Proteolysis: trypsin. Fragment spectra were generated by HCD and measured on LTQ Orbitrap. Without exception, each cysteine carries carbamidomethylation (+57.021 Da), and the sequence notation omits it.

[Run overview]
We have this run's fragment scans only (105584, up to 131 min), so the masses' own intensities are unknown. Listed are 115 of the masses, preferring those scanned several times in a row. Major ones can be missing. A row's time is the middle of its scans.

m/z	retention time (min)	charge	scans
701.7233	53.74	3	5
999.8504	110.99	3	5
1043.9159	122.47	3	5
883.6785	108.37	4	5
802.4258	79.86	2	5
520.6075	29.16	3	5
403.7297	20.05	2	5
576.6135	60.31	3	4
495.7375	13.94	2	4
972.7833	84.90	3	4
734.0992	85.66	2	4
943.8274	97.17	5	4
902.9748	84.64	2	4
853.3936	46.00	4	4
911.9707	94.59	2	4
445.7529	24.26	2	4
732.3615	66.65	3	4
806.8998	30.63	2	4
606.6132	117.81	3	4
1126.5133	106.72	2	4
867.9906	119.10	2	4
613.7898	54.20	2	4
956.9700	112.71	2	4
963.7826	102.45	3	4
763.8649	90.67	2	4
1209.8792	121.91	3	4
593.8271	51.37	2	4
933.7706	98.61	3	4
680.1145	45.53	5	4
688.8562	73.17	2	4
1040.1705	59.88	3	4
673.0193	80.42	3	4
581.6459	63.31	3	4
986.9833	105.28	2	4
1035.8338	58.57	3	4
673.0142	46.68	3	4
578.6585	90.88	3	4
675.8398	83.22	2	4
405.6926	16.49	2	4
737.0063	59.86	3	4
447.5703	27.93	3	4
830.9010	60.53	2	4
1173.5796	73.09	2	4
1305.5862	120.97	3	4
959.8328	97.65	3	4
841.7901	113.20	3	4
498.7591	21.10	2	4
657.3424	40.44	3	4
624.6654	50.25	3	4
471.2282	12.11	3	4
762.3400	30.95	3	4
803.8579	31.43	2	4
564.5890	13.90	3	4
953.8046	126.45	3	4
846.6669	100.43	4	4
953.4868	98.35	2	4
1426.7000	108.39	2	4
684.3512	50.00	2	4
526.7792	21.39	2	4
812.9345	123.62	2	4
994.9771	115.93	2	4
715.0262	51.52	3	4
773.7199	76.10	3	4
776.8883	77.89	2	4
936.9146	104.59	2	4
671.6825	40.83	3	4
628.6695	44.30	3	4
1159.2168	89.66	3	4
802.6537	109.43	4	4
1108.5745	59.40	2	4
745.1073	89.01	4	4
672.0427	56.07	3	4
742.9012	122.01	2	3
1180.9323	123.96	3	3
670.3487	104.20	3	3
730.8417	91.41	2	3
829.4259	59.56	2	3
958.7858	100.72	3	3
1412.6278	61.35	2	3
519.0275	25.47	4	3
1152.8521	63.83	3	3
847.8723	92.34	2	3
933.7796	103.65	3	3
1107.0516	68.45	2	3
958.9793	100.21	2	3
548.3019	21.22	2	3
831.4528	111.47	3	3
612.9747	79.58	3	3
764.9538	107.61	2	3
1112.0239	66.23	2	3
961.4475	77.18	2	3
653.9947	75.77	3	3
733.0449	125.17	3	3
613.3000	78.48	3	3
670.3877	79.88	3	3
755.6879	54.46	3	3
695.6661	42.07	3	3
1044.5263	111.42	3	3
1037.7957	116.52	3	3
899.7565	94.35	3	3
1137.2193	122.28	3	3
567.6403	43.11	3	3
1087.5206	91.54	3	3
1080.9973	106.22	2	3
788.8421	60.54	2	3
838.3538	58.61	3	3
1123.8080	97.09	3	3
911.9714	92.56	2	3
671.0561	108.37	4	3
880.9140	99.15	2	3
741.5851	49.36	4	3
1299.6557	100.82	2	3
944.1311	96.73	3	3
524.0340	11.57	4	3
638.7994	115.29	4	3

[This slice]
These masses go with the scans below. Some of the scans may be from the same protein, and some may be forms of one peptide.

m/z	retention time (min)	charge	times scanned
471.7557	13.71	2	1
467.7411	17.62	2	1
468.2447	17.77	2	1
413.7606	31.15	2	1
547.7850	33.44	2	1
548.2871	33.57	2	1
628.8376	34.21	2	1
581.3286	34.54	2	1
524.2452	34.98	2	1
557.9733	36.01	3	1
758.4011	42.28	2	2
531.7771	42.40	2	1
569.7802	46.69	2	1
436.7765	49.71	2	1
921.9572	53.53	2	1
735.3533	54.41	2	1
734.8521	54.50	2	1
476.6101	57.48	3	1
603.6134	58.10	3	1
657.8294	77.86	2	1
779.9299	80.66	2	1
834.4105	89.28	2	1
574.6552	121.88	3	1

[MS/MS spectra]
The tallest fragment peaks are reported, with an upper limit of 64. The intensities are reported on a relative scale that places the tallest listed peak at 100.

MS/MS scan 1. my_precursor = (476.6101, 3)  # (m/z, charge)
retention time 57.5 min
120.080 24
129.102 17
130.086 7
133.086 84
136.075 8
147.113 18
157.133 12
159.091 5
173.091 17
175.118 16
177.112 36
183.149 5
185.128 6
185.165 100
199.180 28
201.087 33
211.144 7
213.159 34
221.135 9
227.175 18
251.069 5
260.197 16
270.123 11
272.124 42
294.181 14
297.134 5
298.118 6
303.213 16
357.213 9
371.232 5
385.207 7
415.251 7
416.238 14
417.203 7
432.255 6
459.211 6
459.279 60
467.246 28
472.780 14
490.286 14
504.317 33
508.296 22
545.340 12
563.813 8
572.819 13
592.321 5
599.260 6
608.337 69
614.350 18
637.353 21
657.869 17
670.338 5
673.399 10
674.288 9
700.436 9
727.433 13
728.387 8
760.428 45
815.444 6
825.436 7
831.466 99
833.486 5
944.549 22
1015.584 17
First choice: LVAEAIASQLEKR, probability 99%
Assignments:
* 157.133 = internal-AI-CO
* 173.091 = internal-AE-CO
* 175.118 = y1+
* 185.128 = internal-AI
* 185.165 = a2+
* 201.087 = internal-AE
* 213.159 = b2+
* 272.124 = internal-AEA
* 303.213 = y2+
* 385.207 = internal-AEAI
* 416.238 = y7++
* 432.255 = y3+
* 472.780 = y8++
* 508.296 = y9++
* 545.340 = y4+
* 563.813 = y10-H2O++
* 572.819 = y10++
* 608.337 = y11++
* 657.869 = y12++
* 673.399 = y5+
* 760.428 = y6+
* 831.466 = y7+
* 944.549 = y8+
* 1015.584 = y9+

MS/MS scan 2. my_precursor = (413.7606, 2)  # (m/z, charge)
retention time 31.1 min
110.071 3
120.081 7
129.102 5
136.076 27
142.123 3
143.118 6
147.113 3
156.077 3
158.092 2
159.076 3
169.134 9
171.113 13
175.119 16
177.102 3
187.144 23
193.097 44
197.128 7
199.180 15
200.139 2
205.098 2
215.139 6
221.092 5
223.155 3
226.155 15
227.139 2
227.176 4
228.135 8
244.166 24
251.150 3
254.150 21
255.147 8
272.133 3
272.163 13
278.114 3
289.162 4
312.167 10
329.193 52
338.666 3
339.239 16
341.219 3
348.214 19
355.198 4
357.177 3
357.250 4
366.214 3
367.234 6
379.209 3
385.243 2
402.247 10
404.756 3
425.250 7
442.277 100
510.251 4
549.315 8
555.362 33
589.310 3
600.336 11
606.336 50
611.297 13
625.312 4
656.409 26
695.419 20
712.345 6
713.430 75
First choice: LGTILGPR, probability 99%
Assignments:
* 143.118 = a2+
* 158.092 = y1-NH3+
* 159.076 = internal-GT
* 171.113 = b2+
* 175.119 = y1+
* 187.144 = internal-TI-CO
* 197.128 = internal-TI-H2O
* 199.180 = internal-IL-CO
* 215.139 = internal-TI
* 227.176 = internal-IL
* 244.166 = a3+
* 254.150 = b3-H2O+
* 255.147 = y2-NH3+
* 272.163 = b3+
* 312.167 = y3-NH3+
* 329.193 = y3+
* 348.214 = y7-H2O++
* 357.250 = a4+
* 367.234 = b4-H2O+
* 385.243 = b4+
* 404.756 = precursor-H2O++
* 425.250 = y4-NH3+
* 442.277 = y4+
* 555.362 = y5+
* 656.409 = y6+
* 695.419 = y7-H2O+
* 713.430 = y7+

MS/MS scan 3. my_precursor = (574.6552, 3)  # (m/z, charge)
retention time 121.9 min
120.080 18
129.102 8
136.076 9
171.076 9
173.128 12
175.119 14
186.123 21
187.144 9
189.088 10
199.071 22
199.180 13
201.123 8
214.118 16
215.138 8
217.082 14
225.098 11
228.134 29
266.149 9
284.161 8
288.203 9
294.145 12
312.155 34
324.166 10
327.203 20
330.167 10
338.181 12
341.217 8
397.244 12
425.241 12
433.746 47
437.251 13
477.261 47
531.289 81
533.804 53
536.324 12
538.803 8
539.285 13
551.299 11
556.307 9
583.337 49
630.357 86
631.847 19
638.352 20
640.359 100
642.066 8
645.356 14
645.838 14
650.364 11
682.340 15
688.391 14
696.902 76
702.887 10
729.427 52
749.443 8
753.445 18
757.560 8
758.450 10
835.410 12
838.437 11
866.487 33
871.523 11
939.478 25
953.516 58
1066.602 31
First choice: ESLLNVLSHVVGAVER, probability 99%
Assignments:
* 173.128 = internal-SL-CO
* 175.119 = y1+
* 186.123 = internal-NV-CO
* 189.088 = a2+
* 199.071 = b2-H2O+
* 201.123 = internal-SL
* 214.118 = internal-NV
* 217.082 = b2+
* 225.098 = internal-SH
* 228.134 = internal-LN
* 266.149 = y5++
* 312.155 = b3-H2O+
* 324.166 = internal-SHV
* 327.203 = internal-LNV
* 330.167 = b3+
* 338.181 = internal-LSH
* 341.217 = internal-LLN
* 425.241 = b4-H2O+
* 433.746 = y8++
* 437.251 = internal-VLSH
* 477.261 = y9++
* 531.289 = y5+
* 533.804 = y10++
* 539.285 = b5-H2O+
* 583.337 = y11++
* 630.357 = y6+
* 631.847 = y12-NH3++
* 638.352 = b6-H2O+
* 640.359 = y12++
* 688.391 = y13-NH3++
* 696.902 = y13++
* 729.427 = y7+
* 753.445 = y14++
* 866.487 = y8+
* 953.516 = y9+
* 1066.602 = y10+

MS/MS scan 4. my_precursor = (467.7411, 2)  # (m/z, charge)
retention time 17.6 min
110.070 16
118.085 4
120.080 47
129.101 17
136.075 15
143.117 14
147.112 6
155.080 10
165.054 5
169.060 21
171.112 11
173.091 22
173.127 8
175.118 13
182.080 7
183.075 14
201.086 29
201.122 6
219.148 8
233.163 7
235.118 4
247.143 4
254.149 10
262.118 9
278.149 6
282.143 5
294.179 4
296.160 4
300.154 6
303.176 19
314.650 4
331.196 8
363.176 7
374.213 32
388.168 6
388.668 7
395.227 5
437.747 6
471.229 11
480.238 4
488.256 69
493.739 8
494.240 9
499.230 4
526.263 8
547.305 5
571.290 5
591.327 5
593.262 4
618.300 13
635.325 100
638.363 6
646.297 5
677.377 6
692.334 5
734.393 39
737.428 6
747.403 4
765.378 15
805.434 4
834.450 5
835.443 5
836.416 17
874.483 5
First choice: EAVFNAGAR, probability 99%
Assignments:
* 120.080 = imm(F)
* 143.117 = internal-AV-CO
* 171.112 = internal-AV
* 173.091 = a2+
* 175.118 = y1+
* 183.075 = b2-H2O+
* 201.086 = b2+
* 219.148 = internal-VF-CO
* 247.143 = internal-VF
* 262.118 = internal-FN
* 282.143 = b3-H2O+
* 300.154 = b3+
* 303.176 = y3+
* 374.213 = y4+
* 471.229 = y5-NH3+
* 488.256 = y5+
* 618.300 = y6-NH3+
* 635.325 = y6+
* 734.393 = y7+
* 805.434 = y8+

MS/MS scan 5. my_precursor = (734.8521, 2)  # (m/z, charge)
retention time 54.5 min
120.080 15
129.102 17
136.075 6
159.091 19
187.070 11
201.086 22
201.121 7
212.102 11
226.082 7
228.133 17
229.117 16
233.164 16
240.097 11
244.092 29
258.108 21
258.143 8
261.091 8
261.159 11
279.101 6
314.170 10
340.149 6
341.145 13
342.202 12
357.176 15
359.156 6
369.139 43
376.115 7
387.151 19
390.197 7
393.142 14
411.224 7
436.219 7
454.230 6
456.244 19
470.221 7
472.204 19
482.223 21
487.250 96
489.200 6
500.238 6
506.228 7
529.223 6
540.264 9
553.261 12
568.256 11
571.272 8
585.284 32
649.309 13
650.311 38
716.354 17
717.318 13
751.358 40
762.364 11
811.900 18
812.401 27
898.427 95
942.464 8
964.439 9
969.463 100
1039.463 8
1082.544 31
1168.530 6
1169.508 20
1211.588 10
First choice: EGAELAFTYPNEK, probability 99%
Assignments:
* 120.080 = imm(F)
* 129.102 = y1-H2O+
* 136.075 = imm(Y)
* 187.070 = b2+
* 201.086 = internal-AE
* 212.102 = internal-PN
* 226.082 = internal-NE-H2O
* 240.097 = b3-H2O+
* 244.092 = internal-NE
* 258.108 = b3+
* 258.143 = y2-H2O+
* 314.170 = internal-AEL
* 341.145 = internal-PNE
* 359.156 = a4+
* 369.139 = b4-H2O+
* 387.151 = b4+
* 390.197 = y3+
* 470.221 = y4-NH3+
* 482.223 = b5-H2O+
* 487.250 = y4+
* 500.238 = b5+
* 553.261 = b6-H2O+
* 571.272 = b6+
* 650.311 = y5+
* 751.358 = y6+
* 898.427 = y7+
* 964.439 = b9-H2O+
* 969.463 = y8+
* 1082.544 = y9+
* 1211.588 = y10+

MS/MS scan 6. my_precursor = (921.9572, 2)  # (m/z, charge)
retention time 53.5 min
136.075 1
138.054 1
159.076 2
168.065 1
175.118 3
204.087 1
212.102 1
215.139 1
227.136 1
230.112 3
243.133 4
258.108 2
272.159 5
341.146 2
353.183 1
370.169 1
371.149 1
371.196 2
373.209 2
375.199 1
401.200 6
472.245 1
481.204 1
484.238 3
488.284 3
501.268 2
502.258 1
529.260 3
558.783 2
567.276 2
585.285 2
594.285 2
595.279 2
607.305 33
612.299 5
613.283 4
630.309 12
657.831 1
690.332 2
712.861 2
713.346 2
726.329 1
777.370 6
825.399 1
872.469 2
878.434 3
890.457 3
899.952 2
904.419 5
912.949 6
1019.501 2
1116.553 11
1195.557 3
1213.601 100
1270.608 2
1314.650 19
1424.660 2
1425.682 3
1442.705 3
First choice: SALEQTPPELSSDIAER, probability 99%
Assignments:
* 159.076 = b2+
* 175.118 = y1+
* 212.102 = internal-QT-H2O
* 215.139 = internal-LE-CO
* 230.112 = internal-QT
* 243.133 = internal-LE
* 258.108 = internal-EQ
* 272.159 = b3+
* 373.209 = a4+
* 375.199 = y3+
* 401.200 = b4+
* 488.284 = y4+
* 501.268 = a5+
* 529.260 = b5+
* 558.783 = y10++
* 607.305 = y11++
* 612.299 = b6-H2O+
* 613.283 = b6-NH3+
* 630.309 = b6+
* 657.831 = y12++
* 690.332 = y6+
* 712.861 = y13-H2O++
* 713.346 = y13-NH3++
* 777.370 = y7+
* 878.434 = y16++
* 890.457 = y8+
* 912.949 = precursor-H2O++
* 1019.501 = y9+
* 1116.553 = y10+
* 1213.601 = y11+
* 1314.650 = y12+
* 1425.682 = y13-NH3+
* 1442.705 = y13+

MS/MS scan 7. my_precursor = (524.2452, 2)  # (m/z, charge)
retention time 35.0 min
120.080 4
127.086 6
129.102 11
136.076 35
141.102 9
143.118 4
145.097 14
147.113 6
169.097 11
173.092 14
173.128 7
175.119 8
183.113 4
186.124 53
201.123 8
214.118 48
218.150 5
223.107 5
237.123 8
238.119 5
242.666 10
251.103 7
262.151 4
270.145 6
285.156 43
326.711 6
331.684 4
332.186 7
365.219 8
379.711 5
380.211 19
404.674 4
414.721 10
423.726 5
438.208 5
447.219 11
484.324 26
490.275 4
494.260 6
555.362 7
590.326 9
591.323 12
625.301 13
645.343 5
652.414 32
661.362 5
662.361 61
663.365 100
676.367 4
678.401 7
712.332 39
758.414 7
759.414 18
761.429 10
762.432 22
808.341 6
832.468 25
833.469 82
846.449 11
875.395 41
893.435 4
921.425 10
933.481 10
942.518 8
First choice: ATYSMEFAK, probability 99%
Assignments:
* 120.080 = imm(F)
* 129.102 = y1-H2O+
* 136.076 = imm(Y)
* 145.097 = a2+
* 147.113 = y1+
* 173.092 = b2+
* 201.123 = y2-NH3+
* 218.150 = y2+
* 365.219 = y3+
* 494.260 = y4+
* 625.301 = y5+
* 712.332 = y6+
* 875.395 = y7+

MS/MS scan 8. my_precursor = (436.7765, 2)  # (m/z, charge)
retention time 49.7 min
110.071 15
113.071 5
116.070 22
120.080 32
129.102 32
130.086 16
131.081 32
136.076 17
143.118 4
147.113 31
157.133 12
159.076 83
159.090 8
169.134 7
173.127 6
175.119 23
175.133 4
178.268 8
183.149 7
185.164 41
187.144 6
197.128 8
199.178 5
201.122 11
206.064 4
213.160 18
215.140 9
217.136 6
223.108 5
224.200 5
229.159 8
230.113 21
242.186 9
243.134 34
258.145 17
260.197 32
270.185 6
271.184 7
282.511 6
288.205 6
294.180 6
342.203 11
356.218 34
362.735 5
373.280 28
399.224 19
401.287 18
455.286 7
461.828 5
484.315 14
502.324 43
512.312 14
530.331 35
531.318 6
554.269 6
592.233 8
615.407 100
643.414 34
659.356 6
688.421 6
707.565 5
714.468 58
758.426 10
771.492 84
First choice: TGVIEILK, probability 99%
Assignments:
* 129.102 = y1-H2O+
* 130.086 = y1-NH3+
* 131.081 = a2+
* 147.113 = y1+
* 159.076 = b2+
* 185.164 = internal-VI-CO
* 213.160 = internal-VI
* 215.140 = internal-IE-CO
* 242.186 = y2-H2O+
* 243.134 = internal-IE
* 258.145 = b3+
* 260.197 = y2+
* 342.203 = internal-VIE
* 356.218 = internal-IEI
* 373.280 = y3+
* 399.224 = internal-GVIE
* 455.286 = internal-VIEI
* 484.315 = y4-H2O+
* 502.324 = y4+
* 615.407 = y5+
* 714.468 = y6+
* 771.492 = y7+

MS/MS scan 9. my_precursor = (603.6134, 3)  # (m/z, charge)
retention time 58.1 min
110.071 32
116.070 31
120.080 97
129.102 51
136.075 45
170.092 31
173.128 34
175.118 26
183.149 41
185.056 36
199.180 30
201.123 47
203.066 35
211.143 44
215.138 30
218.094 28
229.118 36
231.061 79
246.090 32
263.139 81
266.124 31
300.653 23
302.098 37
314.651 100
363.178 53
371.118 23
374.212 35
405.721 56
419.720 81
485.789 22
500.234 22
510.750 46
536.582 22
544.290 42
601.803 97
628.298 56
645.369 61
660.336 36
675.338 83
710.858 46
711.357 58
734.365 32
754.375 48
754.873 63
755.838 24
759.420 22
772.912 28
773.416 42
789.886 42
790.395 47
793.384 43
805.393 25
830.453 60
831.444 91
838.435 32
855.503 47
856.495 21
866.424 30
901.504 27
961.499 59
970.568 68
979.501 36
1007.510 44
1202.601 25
First choice: DDASAFN[Deamidated]GEKIEQLDR, probability 99%
Assignments:
* 120.080 = imm(F)
* 175.118 = y1+
* 203.066 = a2+
* 231.061 = b2+
* 302.098 = b3+
* 371.118 = b4-H2O+
* 544.290 = y9++
* 601.803 = y10++
* 660.336 = y5+
* 675.338 = y11++
* 710.858 = y12++
* 711.357 = y12++ isotope
* 754.375 = y13++
* 754.873 = y13++ isotope
* 773.416 = y6+
* 789.886 = y14++
* 790.395 = y14++ isotope
* 901.504 = y7+
* 1202.601 = y10+

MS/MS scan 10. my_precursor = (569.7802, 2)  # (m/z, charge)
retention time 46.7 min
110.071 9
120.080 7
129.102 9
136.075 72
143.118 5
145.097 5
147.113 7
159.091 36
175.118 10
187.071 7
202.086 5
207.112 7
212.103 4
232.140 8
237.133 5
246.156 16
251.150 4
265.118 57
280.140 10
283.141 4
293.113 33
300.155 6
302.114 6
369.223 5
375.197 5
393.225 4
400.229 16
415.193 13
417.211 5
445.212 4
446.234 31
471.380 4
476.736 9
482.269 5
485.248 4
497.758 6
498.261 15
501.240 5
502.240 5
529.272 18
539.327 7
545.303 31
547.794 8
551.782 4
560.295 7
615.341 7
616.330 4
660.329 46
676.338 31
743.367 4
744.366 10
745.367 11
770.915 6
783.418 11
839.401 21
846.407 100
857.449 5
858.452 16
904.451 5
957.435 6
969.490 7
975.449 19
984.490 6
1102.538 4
First choice: EGLYFEGPAR, probability 99%
Assignments:
* 120.080 = imm(F)
* 136.075 = imm(Y)
* 175.118 = y1+
* 187.071 = b2+
* 246.156 = y2+
* 300.155 = b3+
* 400.229 = y4+
* 445.212 = b4-H2O+
* 529.272 = y5+
* 676.338 = y6+
* 839.401 = y7+
Likely also present: YEWDVAEAR/2 at m/z 569.76, with b2+ 293.113, y3+ 375.197, y4+ 446.234, y5+ 545.303, y6+ 660.329, y7+ 846.407, y8+ 975.449

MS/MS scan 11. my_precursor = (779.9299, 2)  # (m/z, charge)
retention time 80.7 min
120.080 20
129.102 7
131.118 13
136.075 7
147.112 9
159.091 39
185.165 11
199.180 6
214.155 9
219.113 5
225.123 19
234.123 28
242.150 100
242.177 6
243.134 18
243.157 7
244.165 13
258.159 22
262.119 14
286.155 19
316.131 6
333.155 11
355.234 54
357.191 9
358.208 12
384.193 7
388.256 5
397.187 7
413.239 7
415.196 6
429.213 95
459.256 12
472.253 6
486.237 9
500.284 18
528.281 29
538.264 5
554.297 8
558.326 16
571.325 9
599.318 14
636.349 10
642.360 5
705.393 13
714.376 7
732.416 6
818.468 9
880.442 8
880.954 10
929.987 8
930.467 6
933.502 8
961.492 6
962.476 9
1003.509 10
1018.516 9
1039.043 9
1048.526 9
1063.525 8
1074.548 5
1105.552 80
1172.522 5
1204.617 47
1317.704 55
First choice: IQLVGDDLFVTNPK, probability 99%
Assignments:
* 120.080 = imm(F)
* 129.102 = y1-H2O+
* 147.112 = y1+
* 214.155 = a2+
* 225.123 = b2-NH3+
* 242.150 = b2+
* 244.165 = y2+
* 355.234 = b3+
* 358.208 = y3+
* 459.256 = y4+
* 558.326 = y5+
* 705.393 = y6+
* 714.376 = y13-H2O++
* 818.468 = y7+
* 933.502 = y8+
* 1048.526 = y9+
* 1105.552 = y10+
* 1204.617 = y11+
* 1317.704 = y12+

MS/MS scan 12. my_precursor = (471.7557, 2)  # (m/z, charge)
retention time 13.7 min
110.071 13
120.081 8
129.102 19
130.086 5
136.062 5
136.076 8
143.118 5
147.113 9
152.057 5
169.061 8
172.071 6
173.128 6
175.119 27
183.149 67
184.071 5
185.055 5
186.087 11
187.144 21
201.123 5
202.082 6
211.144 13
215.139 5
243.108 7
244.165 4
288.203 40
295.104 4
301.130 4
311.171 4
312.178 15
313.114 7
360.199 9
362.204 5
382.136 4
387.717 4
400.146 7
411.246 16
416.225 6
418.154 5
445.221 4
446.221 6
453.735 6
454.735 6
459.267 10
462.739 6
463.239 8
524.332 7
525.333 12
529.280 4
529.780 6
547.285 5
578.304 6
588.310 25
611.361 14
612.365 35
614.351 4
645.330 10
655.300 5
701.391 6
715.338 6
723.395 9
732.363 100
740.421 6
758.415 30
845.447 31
First choice: PISNQDLR, probability 99%
Assignments:
* 175.119 = y1+
* 183.149 = a2+
* 211.144 = b2+
* 288.203 = y2+
* 463.239 = precursor-NH3++
* 645.330 = y5+
* 655.300 = b6+
* 715.338 = y6-NH3+
* 732.363 = y6+
* 845.447 = y7+

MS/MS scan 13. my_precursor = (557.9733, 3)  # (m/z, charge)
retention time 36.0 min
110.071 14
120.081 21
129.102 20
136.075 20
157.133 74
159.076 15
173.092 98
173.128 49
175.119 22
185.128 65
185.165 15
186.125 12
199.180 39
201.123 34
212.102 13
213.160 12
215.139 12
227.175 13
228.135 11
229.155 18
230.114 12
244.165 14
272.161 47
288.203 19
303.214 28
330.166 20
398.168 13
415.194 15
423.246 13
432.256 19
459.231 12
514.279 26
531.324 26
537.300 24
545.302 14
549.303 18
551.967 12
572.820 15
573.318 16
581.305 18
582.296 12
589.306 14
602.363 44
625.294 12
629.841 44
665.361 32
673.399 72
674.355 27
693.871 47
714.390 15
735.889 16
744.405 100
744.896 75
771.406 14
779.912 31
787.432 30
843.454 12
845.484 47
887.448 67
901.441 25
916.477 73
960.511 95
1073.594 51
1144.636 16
First choice: LATGANALDTAKAVEAR, probability 99%
Assignments:
* 157.133 = a2+
* 159.076 = internal-TG
* 173.092 = internal-AT
* 175.119 = y1+
* 185.128 = b2+
* 212.102 = internal-ATG-H2O
* 230.114 = internal-ATG
* 330.166 = internal-LDT
* 423.246 = y8++
* 537.300 = y10++
* 545.302 = y5+
* 551.967 = precursor-H2O+++
* 572.820 = y11++
* 573.318 = y11++ isotope
* 581.305 = b7-H2O+
* 629.841 = y12++
* 665.361 = y13++
* 673.399 = y6+
* 693.871 = y14++
* 771.406 = y16-NH3++
* 779.912 = y16++
* 845.484 = y8+
* 960.511 = y9+
* 1073.594 = y10+
* 1144.636 = y11+

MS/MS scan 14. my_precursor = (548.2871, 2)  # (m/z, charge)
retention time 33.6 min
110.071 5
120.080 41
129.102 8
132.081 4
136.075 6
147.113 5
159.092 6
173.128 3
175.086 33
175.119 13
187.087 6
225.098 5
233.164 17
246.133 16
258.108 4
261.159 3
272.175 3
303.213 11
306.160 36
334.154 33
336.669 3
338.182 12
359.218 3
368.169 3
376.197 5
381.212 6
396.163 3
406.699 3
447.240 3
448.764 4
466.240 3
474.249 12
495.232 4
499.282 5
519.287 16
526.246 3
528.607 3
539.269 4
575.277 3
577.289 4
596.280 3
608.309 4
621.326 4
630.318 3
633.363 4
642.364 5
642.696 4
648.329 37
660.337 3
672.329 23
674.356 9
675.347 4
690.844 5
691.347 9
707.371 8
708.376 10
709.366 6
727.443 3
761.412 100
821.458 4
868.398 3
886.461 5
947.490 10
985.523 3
First choice: FWLESEKR picked at isotope +1, probability 99%
Assignments:
* 120.080 = imm(F)
* 159.092 = imm(W)
* 175.119 = y1+
* 303.213 = y2+
* 306.160 = a2+
* 334.154 = b2+
* 381.212 = y6++
* 447.240 = b3+
* 474.249 = y7++
* 519.287 = y4+
* 539.269 = precursor-NH3++
* 630.318 = y5-H2O+
* 648.329 = y5+
* 761.412 = y6+
* 947.490 = y7+

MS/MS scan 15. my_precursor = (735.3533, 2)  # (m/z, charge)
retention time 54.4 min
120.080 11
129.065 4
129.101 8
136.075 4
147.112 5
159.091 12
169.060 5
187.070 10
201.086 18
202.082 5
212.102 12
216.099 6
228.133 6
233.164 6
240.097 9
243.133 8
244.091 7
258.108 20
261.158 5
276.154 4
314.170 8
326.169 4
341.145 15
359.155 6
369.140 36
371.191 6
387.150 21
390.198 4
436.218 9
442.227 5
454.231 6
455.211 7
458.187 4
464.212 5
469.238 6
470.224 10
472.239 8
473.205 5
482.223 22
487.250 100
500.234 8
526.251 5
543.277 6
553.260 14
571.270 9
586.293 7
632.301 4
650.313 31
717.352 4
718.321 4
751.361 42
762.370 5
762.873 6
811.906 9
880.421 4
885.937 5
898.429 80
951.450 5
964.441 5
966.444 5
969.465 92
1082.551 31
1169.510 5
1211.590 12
First choice: EGAELAFTYPNEK picked at isotope +1, probability 99%
Assignments:
* 120.080 = imm(F)
* 129.065 = internal-GA
* 129.101 = y1-H2O+
* 136.075 = imm(Y)
* 147.112 = y1+
* 169.060 = b2-H2O+
* 187.070 = b2+
* 201.086 = internal-AE
* 212.102 = internal-PN
* 216.099 = internal-NE-CO
* 240.097 = b3-H2O+
* 243.133 = internal-EL
* 244.091 = internal-NE
* 258.108 = b3+
* 276.154 = y2+
* 314.170 = internal-AEL
* 341.145 = internal-PNE
* 359.155 = a4+
* 369.140 = b4-H2O+
* 371.191 = internal-GAEL
* 387.150 = b4+
* 390.198 = y3+
* 469.238 = y4-H2O+
* 470.224 = y4-NH3+
* 472.239 = a5+
* 482.223 = b5-H2O+
* 487.250 = y4+
* 500.234 = b5+
* 543.277 = a6+
* 553.260 = b6-H2O+
* 571.270 = b6+
* 632.301 = y5-H2O+
* 650.313 = y5+
* 751.361 = y6+
* 880.421 = y7-H2O+
* 898.429 = y7+
* 951.450 = y8-H2O+
* 964.441 = b9-H2O+
* 969.465 = y8+
* 1082.551 = y9+
* 1211.590 = y10+

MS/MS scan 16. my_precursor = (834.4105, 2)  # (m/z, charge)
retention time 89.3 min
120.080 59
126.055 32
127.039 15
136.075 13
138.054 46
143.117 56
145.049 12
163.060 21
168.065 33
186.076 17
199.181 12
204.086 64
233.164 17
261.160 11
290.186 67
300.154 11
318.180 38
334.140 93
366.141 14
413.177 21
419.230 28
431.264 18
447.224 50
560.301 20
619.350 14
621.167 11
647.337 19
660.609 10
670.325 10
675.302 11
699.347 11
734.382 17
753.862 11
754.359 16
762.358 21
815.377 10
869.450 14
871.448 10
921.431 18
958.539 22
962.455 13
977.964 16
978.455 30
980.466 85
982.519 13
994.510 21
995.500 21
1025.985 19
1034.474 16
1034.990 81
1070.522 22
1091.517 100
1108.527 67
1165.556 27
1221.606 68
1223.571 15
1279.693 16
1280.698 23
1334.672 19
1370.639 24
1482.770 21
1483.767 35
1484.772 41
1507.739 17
First choice: ADFILQFADSEQGVK, probability 90%
Assignments:
* 120.080 = imm(F)
* 334.140 = b3+
* 419.230 = a4+
* 431.264 = y4+
* 447.224 = b4+
* 560.301 = b5+
* 647.337 = y6+
* 762.358 = y7+
* 815.377 = y8-H2O+
* 962.455 = y9-H2O+
* 980.466 = y9+
* 1091.517 = b10-NH3+
* 1108.527 = b10+
* 1221.606 = y11+
* 1334.672 = y12+

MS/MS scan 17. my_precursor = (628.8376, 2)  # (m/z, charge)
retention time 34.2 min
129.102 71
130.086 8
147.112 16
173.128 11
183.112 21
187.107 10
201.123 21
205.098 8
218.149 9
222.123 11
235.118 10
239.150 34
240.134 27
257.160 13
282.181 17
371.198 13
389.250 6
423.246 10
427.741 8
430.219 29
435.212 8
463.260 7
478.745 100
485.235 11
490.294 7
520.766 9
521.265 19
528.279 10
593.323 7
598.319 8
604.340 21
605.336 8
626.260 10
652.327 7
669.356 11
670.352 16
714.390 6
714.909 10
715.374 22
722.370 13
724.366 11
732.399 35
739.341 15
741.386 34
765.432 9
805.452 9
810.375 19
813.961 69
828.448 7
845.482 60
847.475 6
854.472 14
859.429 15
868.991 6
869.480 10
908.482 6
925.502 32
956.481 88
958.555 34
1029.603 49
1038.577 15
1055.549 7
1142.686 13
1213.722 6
First choice: VTVPHEDFLAK picked at isotope +1, probability 99%
Assignments:
* 129.102 = y1-H2O+
* 130.086 = y1-NH3+
* 147.112 = y1+
* 173.128 = a2+
* 183.112 = b2-H2O+
* 201.123 = b2+
* 218.149 = y2+
* 282.181 = b3-H2O+
* 430.219 = y7++
* 478.745 = y8++
* 528.279 = y9++
* 593.323 = y5+
* 626.260 = internal-PHEDF
* 722.370 = y6+
* 739.341 = internal-PHEDFL
* 859.429 = y7+
* 956.481 = y8+
* 1055.549 = y9+

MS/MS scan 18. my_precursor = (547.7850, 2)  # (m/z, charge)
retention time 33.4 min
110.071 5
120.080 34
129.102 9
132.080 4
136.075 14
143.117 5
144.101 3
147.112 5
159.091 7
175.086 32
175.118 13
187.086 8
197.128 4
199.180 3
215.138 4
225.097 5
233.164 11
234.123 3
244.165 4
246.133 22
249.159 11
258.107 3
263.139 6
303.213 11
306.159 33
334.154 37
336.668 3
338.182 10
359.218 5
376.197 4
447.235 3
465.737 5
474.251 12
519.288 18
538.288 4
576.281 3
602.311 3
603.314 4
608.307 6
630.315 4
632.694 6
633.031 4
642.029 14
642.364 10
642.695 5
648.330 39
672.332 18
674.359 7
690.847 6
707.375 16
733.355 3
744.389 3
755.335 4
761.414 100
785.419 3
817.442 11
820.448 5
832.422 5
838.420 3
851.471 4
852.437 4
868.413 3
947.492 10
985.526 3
First choice: FWLESEKR, probability 99%
Assignments:
* 120.080 = imm(F)
* 159.091 = imm(W)
* 175.118 = y1+
* 303.213 = y2+
* 306.159 = a2+
* 334.154 = b2+
* 447.235 = b3+
* 465.737 = y7-NH3++
* 474.251 = y7++
* 519.288 = y4+
* 576.281 = b4+
* 630.315 = y5-H2O+
* 648.330 = y5+
* 744.389 = y6-NH3+
* 761.414 = y6+
* 947.492 = y7+

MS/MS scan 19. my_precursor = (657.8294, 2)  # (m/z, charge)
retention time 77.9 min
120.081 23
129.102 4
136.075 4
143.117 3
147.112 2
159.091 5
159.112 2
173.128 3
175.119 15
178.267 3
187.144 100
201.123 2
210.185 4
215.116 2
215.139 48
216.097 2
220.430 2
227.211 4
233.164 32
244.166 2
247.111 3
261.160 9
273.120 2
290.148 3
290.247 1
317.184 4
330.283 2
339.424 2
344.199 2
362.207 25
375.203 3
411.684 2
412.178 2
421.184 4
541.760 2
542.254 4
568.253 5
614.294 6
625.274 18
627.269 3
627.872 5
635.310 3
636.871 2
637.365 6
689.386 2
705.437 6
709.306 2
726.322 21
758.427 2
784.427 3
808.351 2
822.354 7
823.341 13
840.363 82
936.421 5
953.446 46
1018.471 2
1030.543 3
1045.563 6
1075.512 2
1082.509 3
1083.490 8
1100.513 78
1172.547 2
First choice: TIFINTGFMDR, probability 99%
Assignments:
* 120.081 = imm(F)
* 175.119 = y1+
* 187.144 = a2+
* 215.139 = b2+
* 216.097 = internal-NT
* 233.164 = internal-IF-CO
* 261.160 = internal-IF
* 273.120 = y2-NH3+
* 290.148 = y2+
* 344.199 = b3-H2O+
* 362.207 = b3+
* 375.203 = internal-FIN
* 411.684 = y7-H2O++
* 421.184 = y3+
* 541.760 = y9-H2O++
* 542.254 = y9-NH3++
* 568.253 = y4+
* 625.274 = y5+
* 726.322 = y6+
* 822.354 = y7-H2O+
* 823.341 = y7-NH3+
* 840.363 = y7+
* 936.421 = y8-NH3+
* 953.446 = y8+
* 1082.509 = y9-H2O+
* 1083.490 = y9-NH3+
* 1100.513 = y9+

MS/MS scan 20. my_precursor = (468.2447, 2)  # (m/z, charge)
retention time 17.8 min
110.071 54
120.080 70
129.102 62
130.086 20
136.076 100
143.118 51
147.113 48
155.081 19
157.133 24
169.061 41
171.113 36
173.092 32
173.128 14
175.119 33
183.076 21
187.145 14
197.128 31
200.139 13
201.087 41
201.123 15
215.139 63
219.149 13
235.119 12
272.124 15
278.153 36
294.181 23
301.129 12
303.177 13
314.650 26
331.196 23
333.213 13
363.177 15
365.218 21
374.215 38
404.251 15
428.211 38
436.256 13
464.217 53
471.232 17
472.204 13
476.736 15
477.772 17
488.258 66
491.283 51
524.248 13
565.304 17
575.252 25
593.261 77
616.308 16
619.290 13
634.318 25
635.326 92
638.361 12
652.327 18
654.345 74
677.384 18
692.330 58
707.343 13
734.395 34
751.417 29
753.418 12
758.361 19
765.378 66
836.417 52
First choice: EAVFNAGAR picked at isotope +1, probability 99%
Assignments:
* 120.080 = imm(F)
* 173.092 = a2+
* 175.119 = y1+
* 183.076 = b2-H2O+
* 201.087 = b2+
* 303.177 = y3+
* 374.215 = y4+
* 471.232 = y5-NH3+
* 488.258 = y5+
* 635.326 = y6+
* 734.395 = y7+

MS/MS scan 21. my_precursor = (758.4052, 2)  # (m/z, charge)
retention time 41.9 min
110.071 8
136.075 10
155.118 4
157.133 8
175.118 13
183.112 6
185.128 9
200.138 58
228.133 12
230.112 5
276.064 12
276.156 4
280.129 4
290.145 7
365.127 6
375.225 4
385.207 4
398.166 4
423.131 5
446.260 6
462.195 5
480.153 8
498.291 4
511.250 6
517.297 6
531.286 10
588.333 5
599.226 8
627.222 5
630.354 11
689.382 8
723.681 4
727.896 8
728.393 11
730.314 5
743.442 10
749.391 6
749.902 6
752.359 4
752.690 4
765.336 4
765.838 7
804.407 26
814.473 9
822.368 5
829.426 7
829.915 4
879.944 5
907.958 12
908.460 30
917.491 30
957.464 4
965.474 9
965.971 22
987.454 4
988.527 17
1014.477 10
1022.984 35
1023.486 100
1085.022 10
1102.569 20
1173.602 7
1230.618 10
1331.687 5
Against scan 13, this peptide measures about 156.10 Da lighter. Recurring here: that scan's b2+. Shifted by that mass: scan 13's y6+ to 517.297 (y5+ here), y8+ to 689.382 (y7+ here), y9+ to 804.407 (y8+ here), y10+ to 917.491 (y9+ here), y11+ to 988.527 (y10+ here).
First choice: LATGANALDTAKAVEA, probability 98%
Assignments:
* 157.133 = a2+
* 185.128 = b2+
* 230.112 = internal-ATG
* 511.250 = b6-NH3+
* 517.297 = y5+
* 588.333 = y6+
* 689.382 = y7+
* 749.391 = precursor-H2O++
* 804.407 = y8+
* 917.491 = y9+
* 988.527 = y10+
* 1102.569 = y11+
* 1173.602 = y12+
* 1230.618 = y13+
* 1331.687 = y14+

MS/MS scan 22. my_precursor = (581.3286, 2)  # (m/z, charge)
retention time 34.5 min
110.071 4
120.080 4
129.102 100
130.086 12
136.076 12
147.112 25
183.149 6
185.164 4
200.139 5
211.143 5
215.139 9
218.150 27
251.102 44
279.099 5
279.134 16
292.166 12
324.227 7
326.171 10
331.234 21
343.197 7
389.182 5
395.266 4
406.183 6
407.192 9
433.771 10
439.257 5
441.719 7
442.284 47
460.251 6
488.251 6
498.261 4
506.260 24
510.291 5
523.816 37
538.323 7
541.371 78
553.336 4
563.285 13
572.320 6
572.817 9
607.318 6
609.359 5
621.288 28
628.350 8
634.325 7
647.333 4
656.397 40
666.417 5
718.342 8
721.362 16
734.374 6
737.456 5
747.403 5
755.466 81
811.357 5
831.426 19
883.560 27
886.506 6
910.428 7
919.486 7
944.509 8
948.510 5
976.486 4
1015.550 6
First choice: DYKVN[Deamidated]PILAK, probability 99%
Assignments:
* 129.102 = y1-H2O+
* 130.086 = y1-NH3+
* 136.076 = imm(Y)
* 147.112 = y1+
* 183.149 = internal-PI-CO
* 200.139 = y2-H2O+
* 211.143 = internal-PI
* 218.150 = y2+
* 251.102 = a2+
* 279.099 = b2+
* 292.166 = internal-YK
* 324.227 = internal-PIL
* 326.171 = internal-N[Deamidated]PI
* 331.234 = y3+
* 343.197 = internal-KVN[Deamidated]
* 389.182 = b3-H2O+
* 395.266 = internal-PILA
* 407.192 = b3+
* 433.771 = y8-NH3++
* 439.257 = internal-N[Deamidated]PIL
* 442.284 = y8++
* 488.251 = b4-H2O+
* 506.260 = b4+
* 523.816 = y9++
* 541.371 = y5+
* 572.320 = precursor-H2O++
* 572.817 = precursor-NH3++
* 621.288 = b5+
* 656.397 = y6+
* 718.342 = b6+
* 755.466 = y7+
* 831.426 = b7+
* 883.560 = y8+
* 944.509 = b8+
* 1015.550 = b9+

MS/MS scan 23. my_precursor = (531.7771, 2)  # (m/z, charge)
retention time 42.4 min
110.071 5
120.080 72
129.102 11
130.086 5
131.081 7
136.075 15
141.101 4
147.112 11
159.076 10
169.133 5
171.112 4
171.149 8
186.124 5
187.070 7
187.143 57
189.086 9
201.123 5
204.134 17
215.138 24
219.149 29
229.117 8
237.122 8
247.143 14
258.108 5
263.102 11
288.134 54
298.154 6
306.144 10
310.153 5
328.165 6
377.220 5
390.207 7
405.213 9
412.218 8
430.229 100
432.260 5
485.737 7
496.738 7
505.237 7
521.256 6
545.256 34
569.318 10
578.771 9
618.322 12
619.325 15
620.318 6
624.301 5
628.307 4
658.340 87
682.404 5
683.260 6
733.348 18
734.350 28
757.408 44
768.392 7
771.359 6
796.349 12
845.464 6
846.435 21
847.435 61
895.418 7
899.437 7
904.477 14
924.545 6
First choice: GTFVIDPEGK, probability 99%
Assignments:
* 120.080 = imm(F)
* 129.102 = y1-H2O+
* 130.086 = y1-NH3+
* 131.081 = a2+
* 147.112 = y1+
* 159.076 = b2+
* 186.124 = y2-H2O+
* 187.070 = internal-EG
* 201.123 = internal-ID-CO
* 204.134 = y2+
* 219.149 = internal-FV-CO
* 229.117 = internal-ID
* 247.143 = internal-FV
* 288.134 = b3-H2O+
* 306.144 = b3+
* 377.220 = a4+
* 405.213 = b4+
* 412.218 = y4-H2O+
* 430.229 = y4+
* 545.256 = y5+
* 658.340 = y6+
* 757.408 = y7+
* 904.477 = y8+
Likely also present: TLLDIDNTR/2 at m/z 530.79, with b2+ 215.138, y3+ 390.207, y4+ 505.237, y5+ 618.322, y6+ 733.348, y7+ 846.435

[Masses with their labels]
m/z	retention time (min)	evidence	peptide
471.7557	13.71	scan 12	PISNQDLR
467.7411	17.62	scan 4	EAVFNAGAR
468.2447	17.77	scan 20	EAVFNAGAR picked at isotope +1
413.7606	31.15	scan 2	LGTILGPR
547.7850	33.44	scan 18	FWLESEKR
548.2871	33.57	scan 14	FWLESEKR picked at isotope +1
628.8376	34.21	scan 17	VTVPHEDFLAK picked at isotope +1
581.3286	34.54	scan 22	DYKVN[Deamidated]PILAK
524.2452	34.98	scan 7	ATYSMEFAK
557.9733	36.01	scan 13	LATGANALDTAKAVEAR
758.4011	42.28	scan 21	LATGANALDTAKAVEA
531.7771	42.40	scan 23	GTFVIDPEGK
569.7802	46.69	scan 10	EGLYFEGPAR
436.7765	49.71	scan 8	TGVIEILK
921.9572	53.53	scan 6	SALEQTPPELSSDIAER
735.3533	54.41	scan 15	EGAELAFTYPNEK picked at isotope +1
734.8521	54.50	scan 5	EGAELAFTYPNEK
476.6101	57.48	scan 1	LVAEAIASQLEKR
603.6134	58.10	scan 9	DDASAFN[Deamidated]GEKIEQLDR
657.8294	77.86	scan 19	TIFINTGFMDR
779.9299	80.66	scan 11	IQLVGDDLFVTNPK
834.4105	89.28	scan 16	ADFILQFADSEQGVK
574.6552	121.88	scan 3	ESLLNVLSHVVGAVER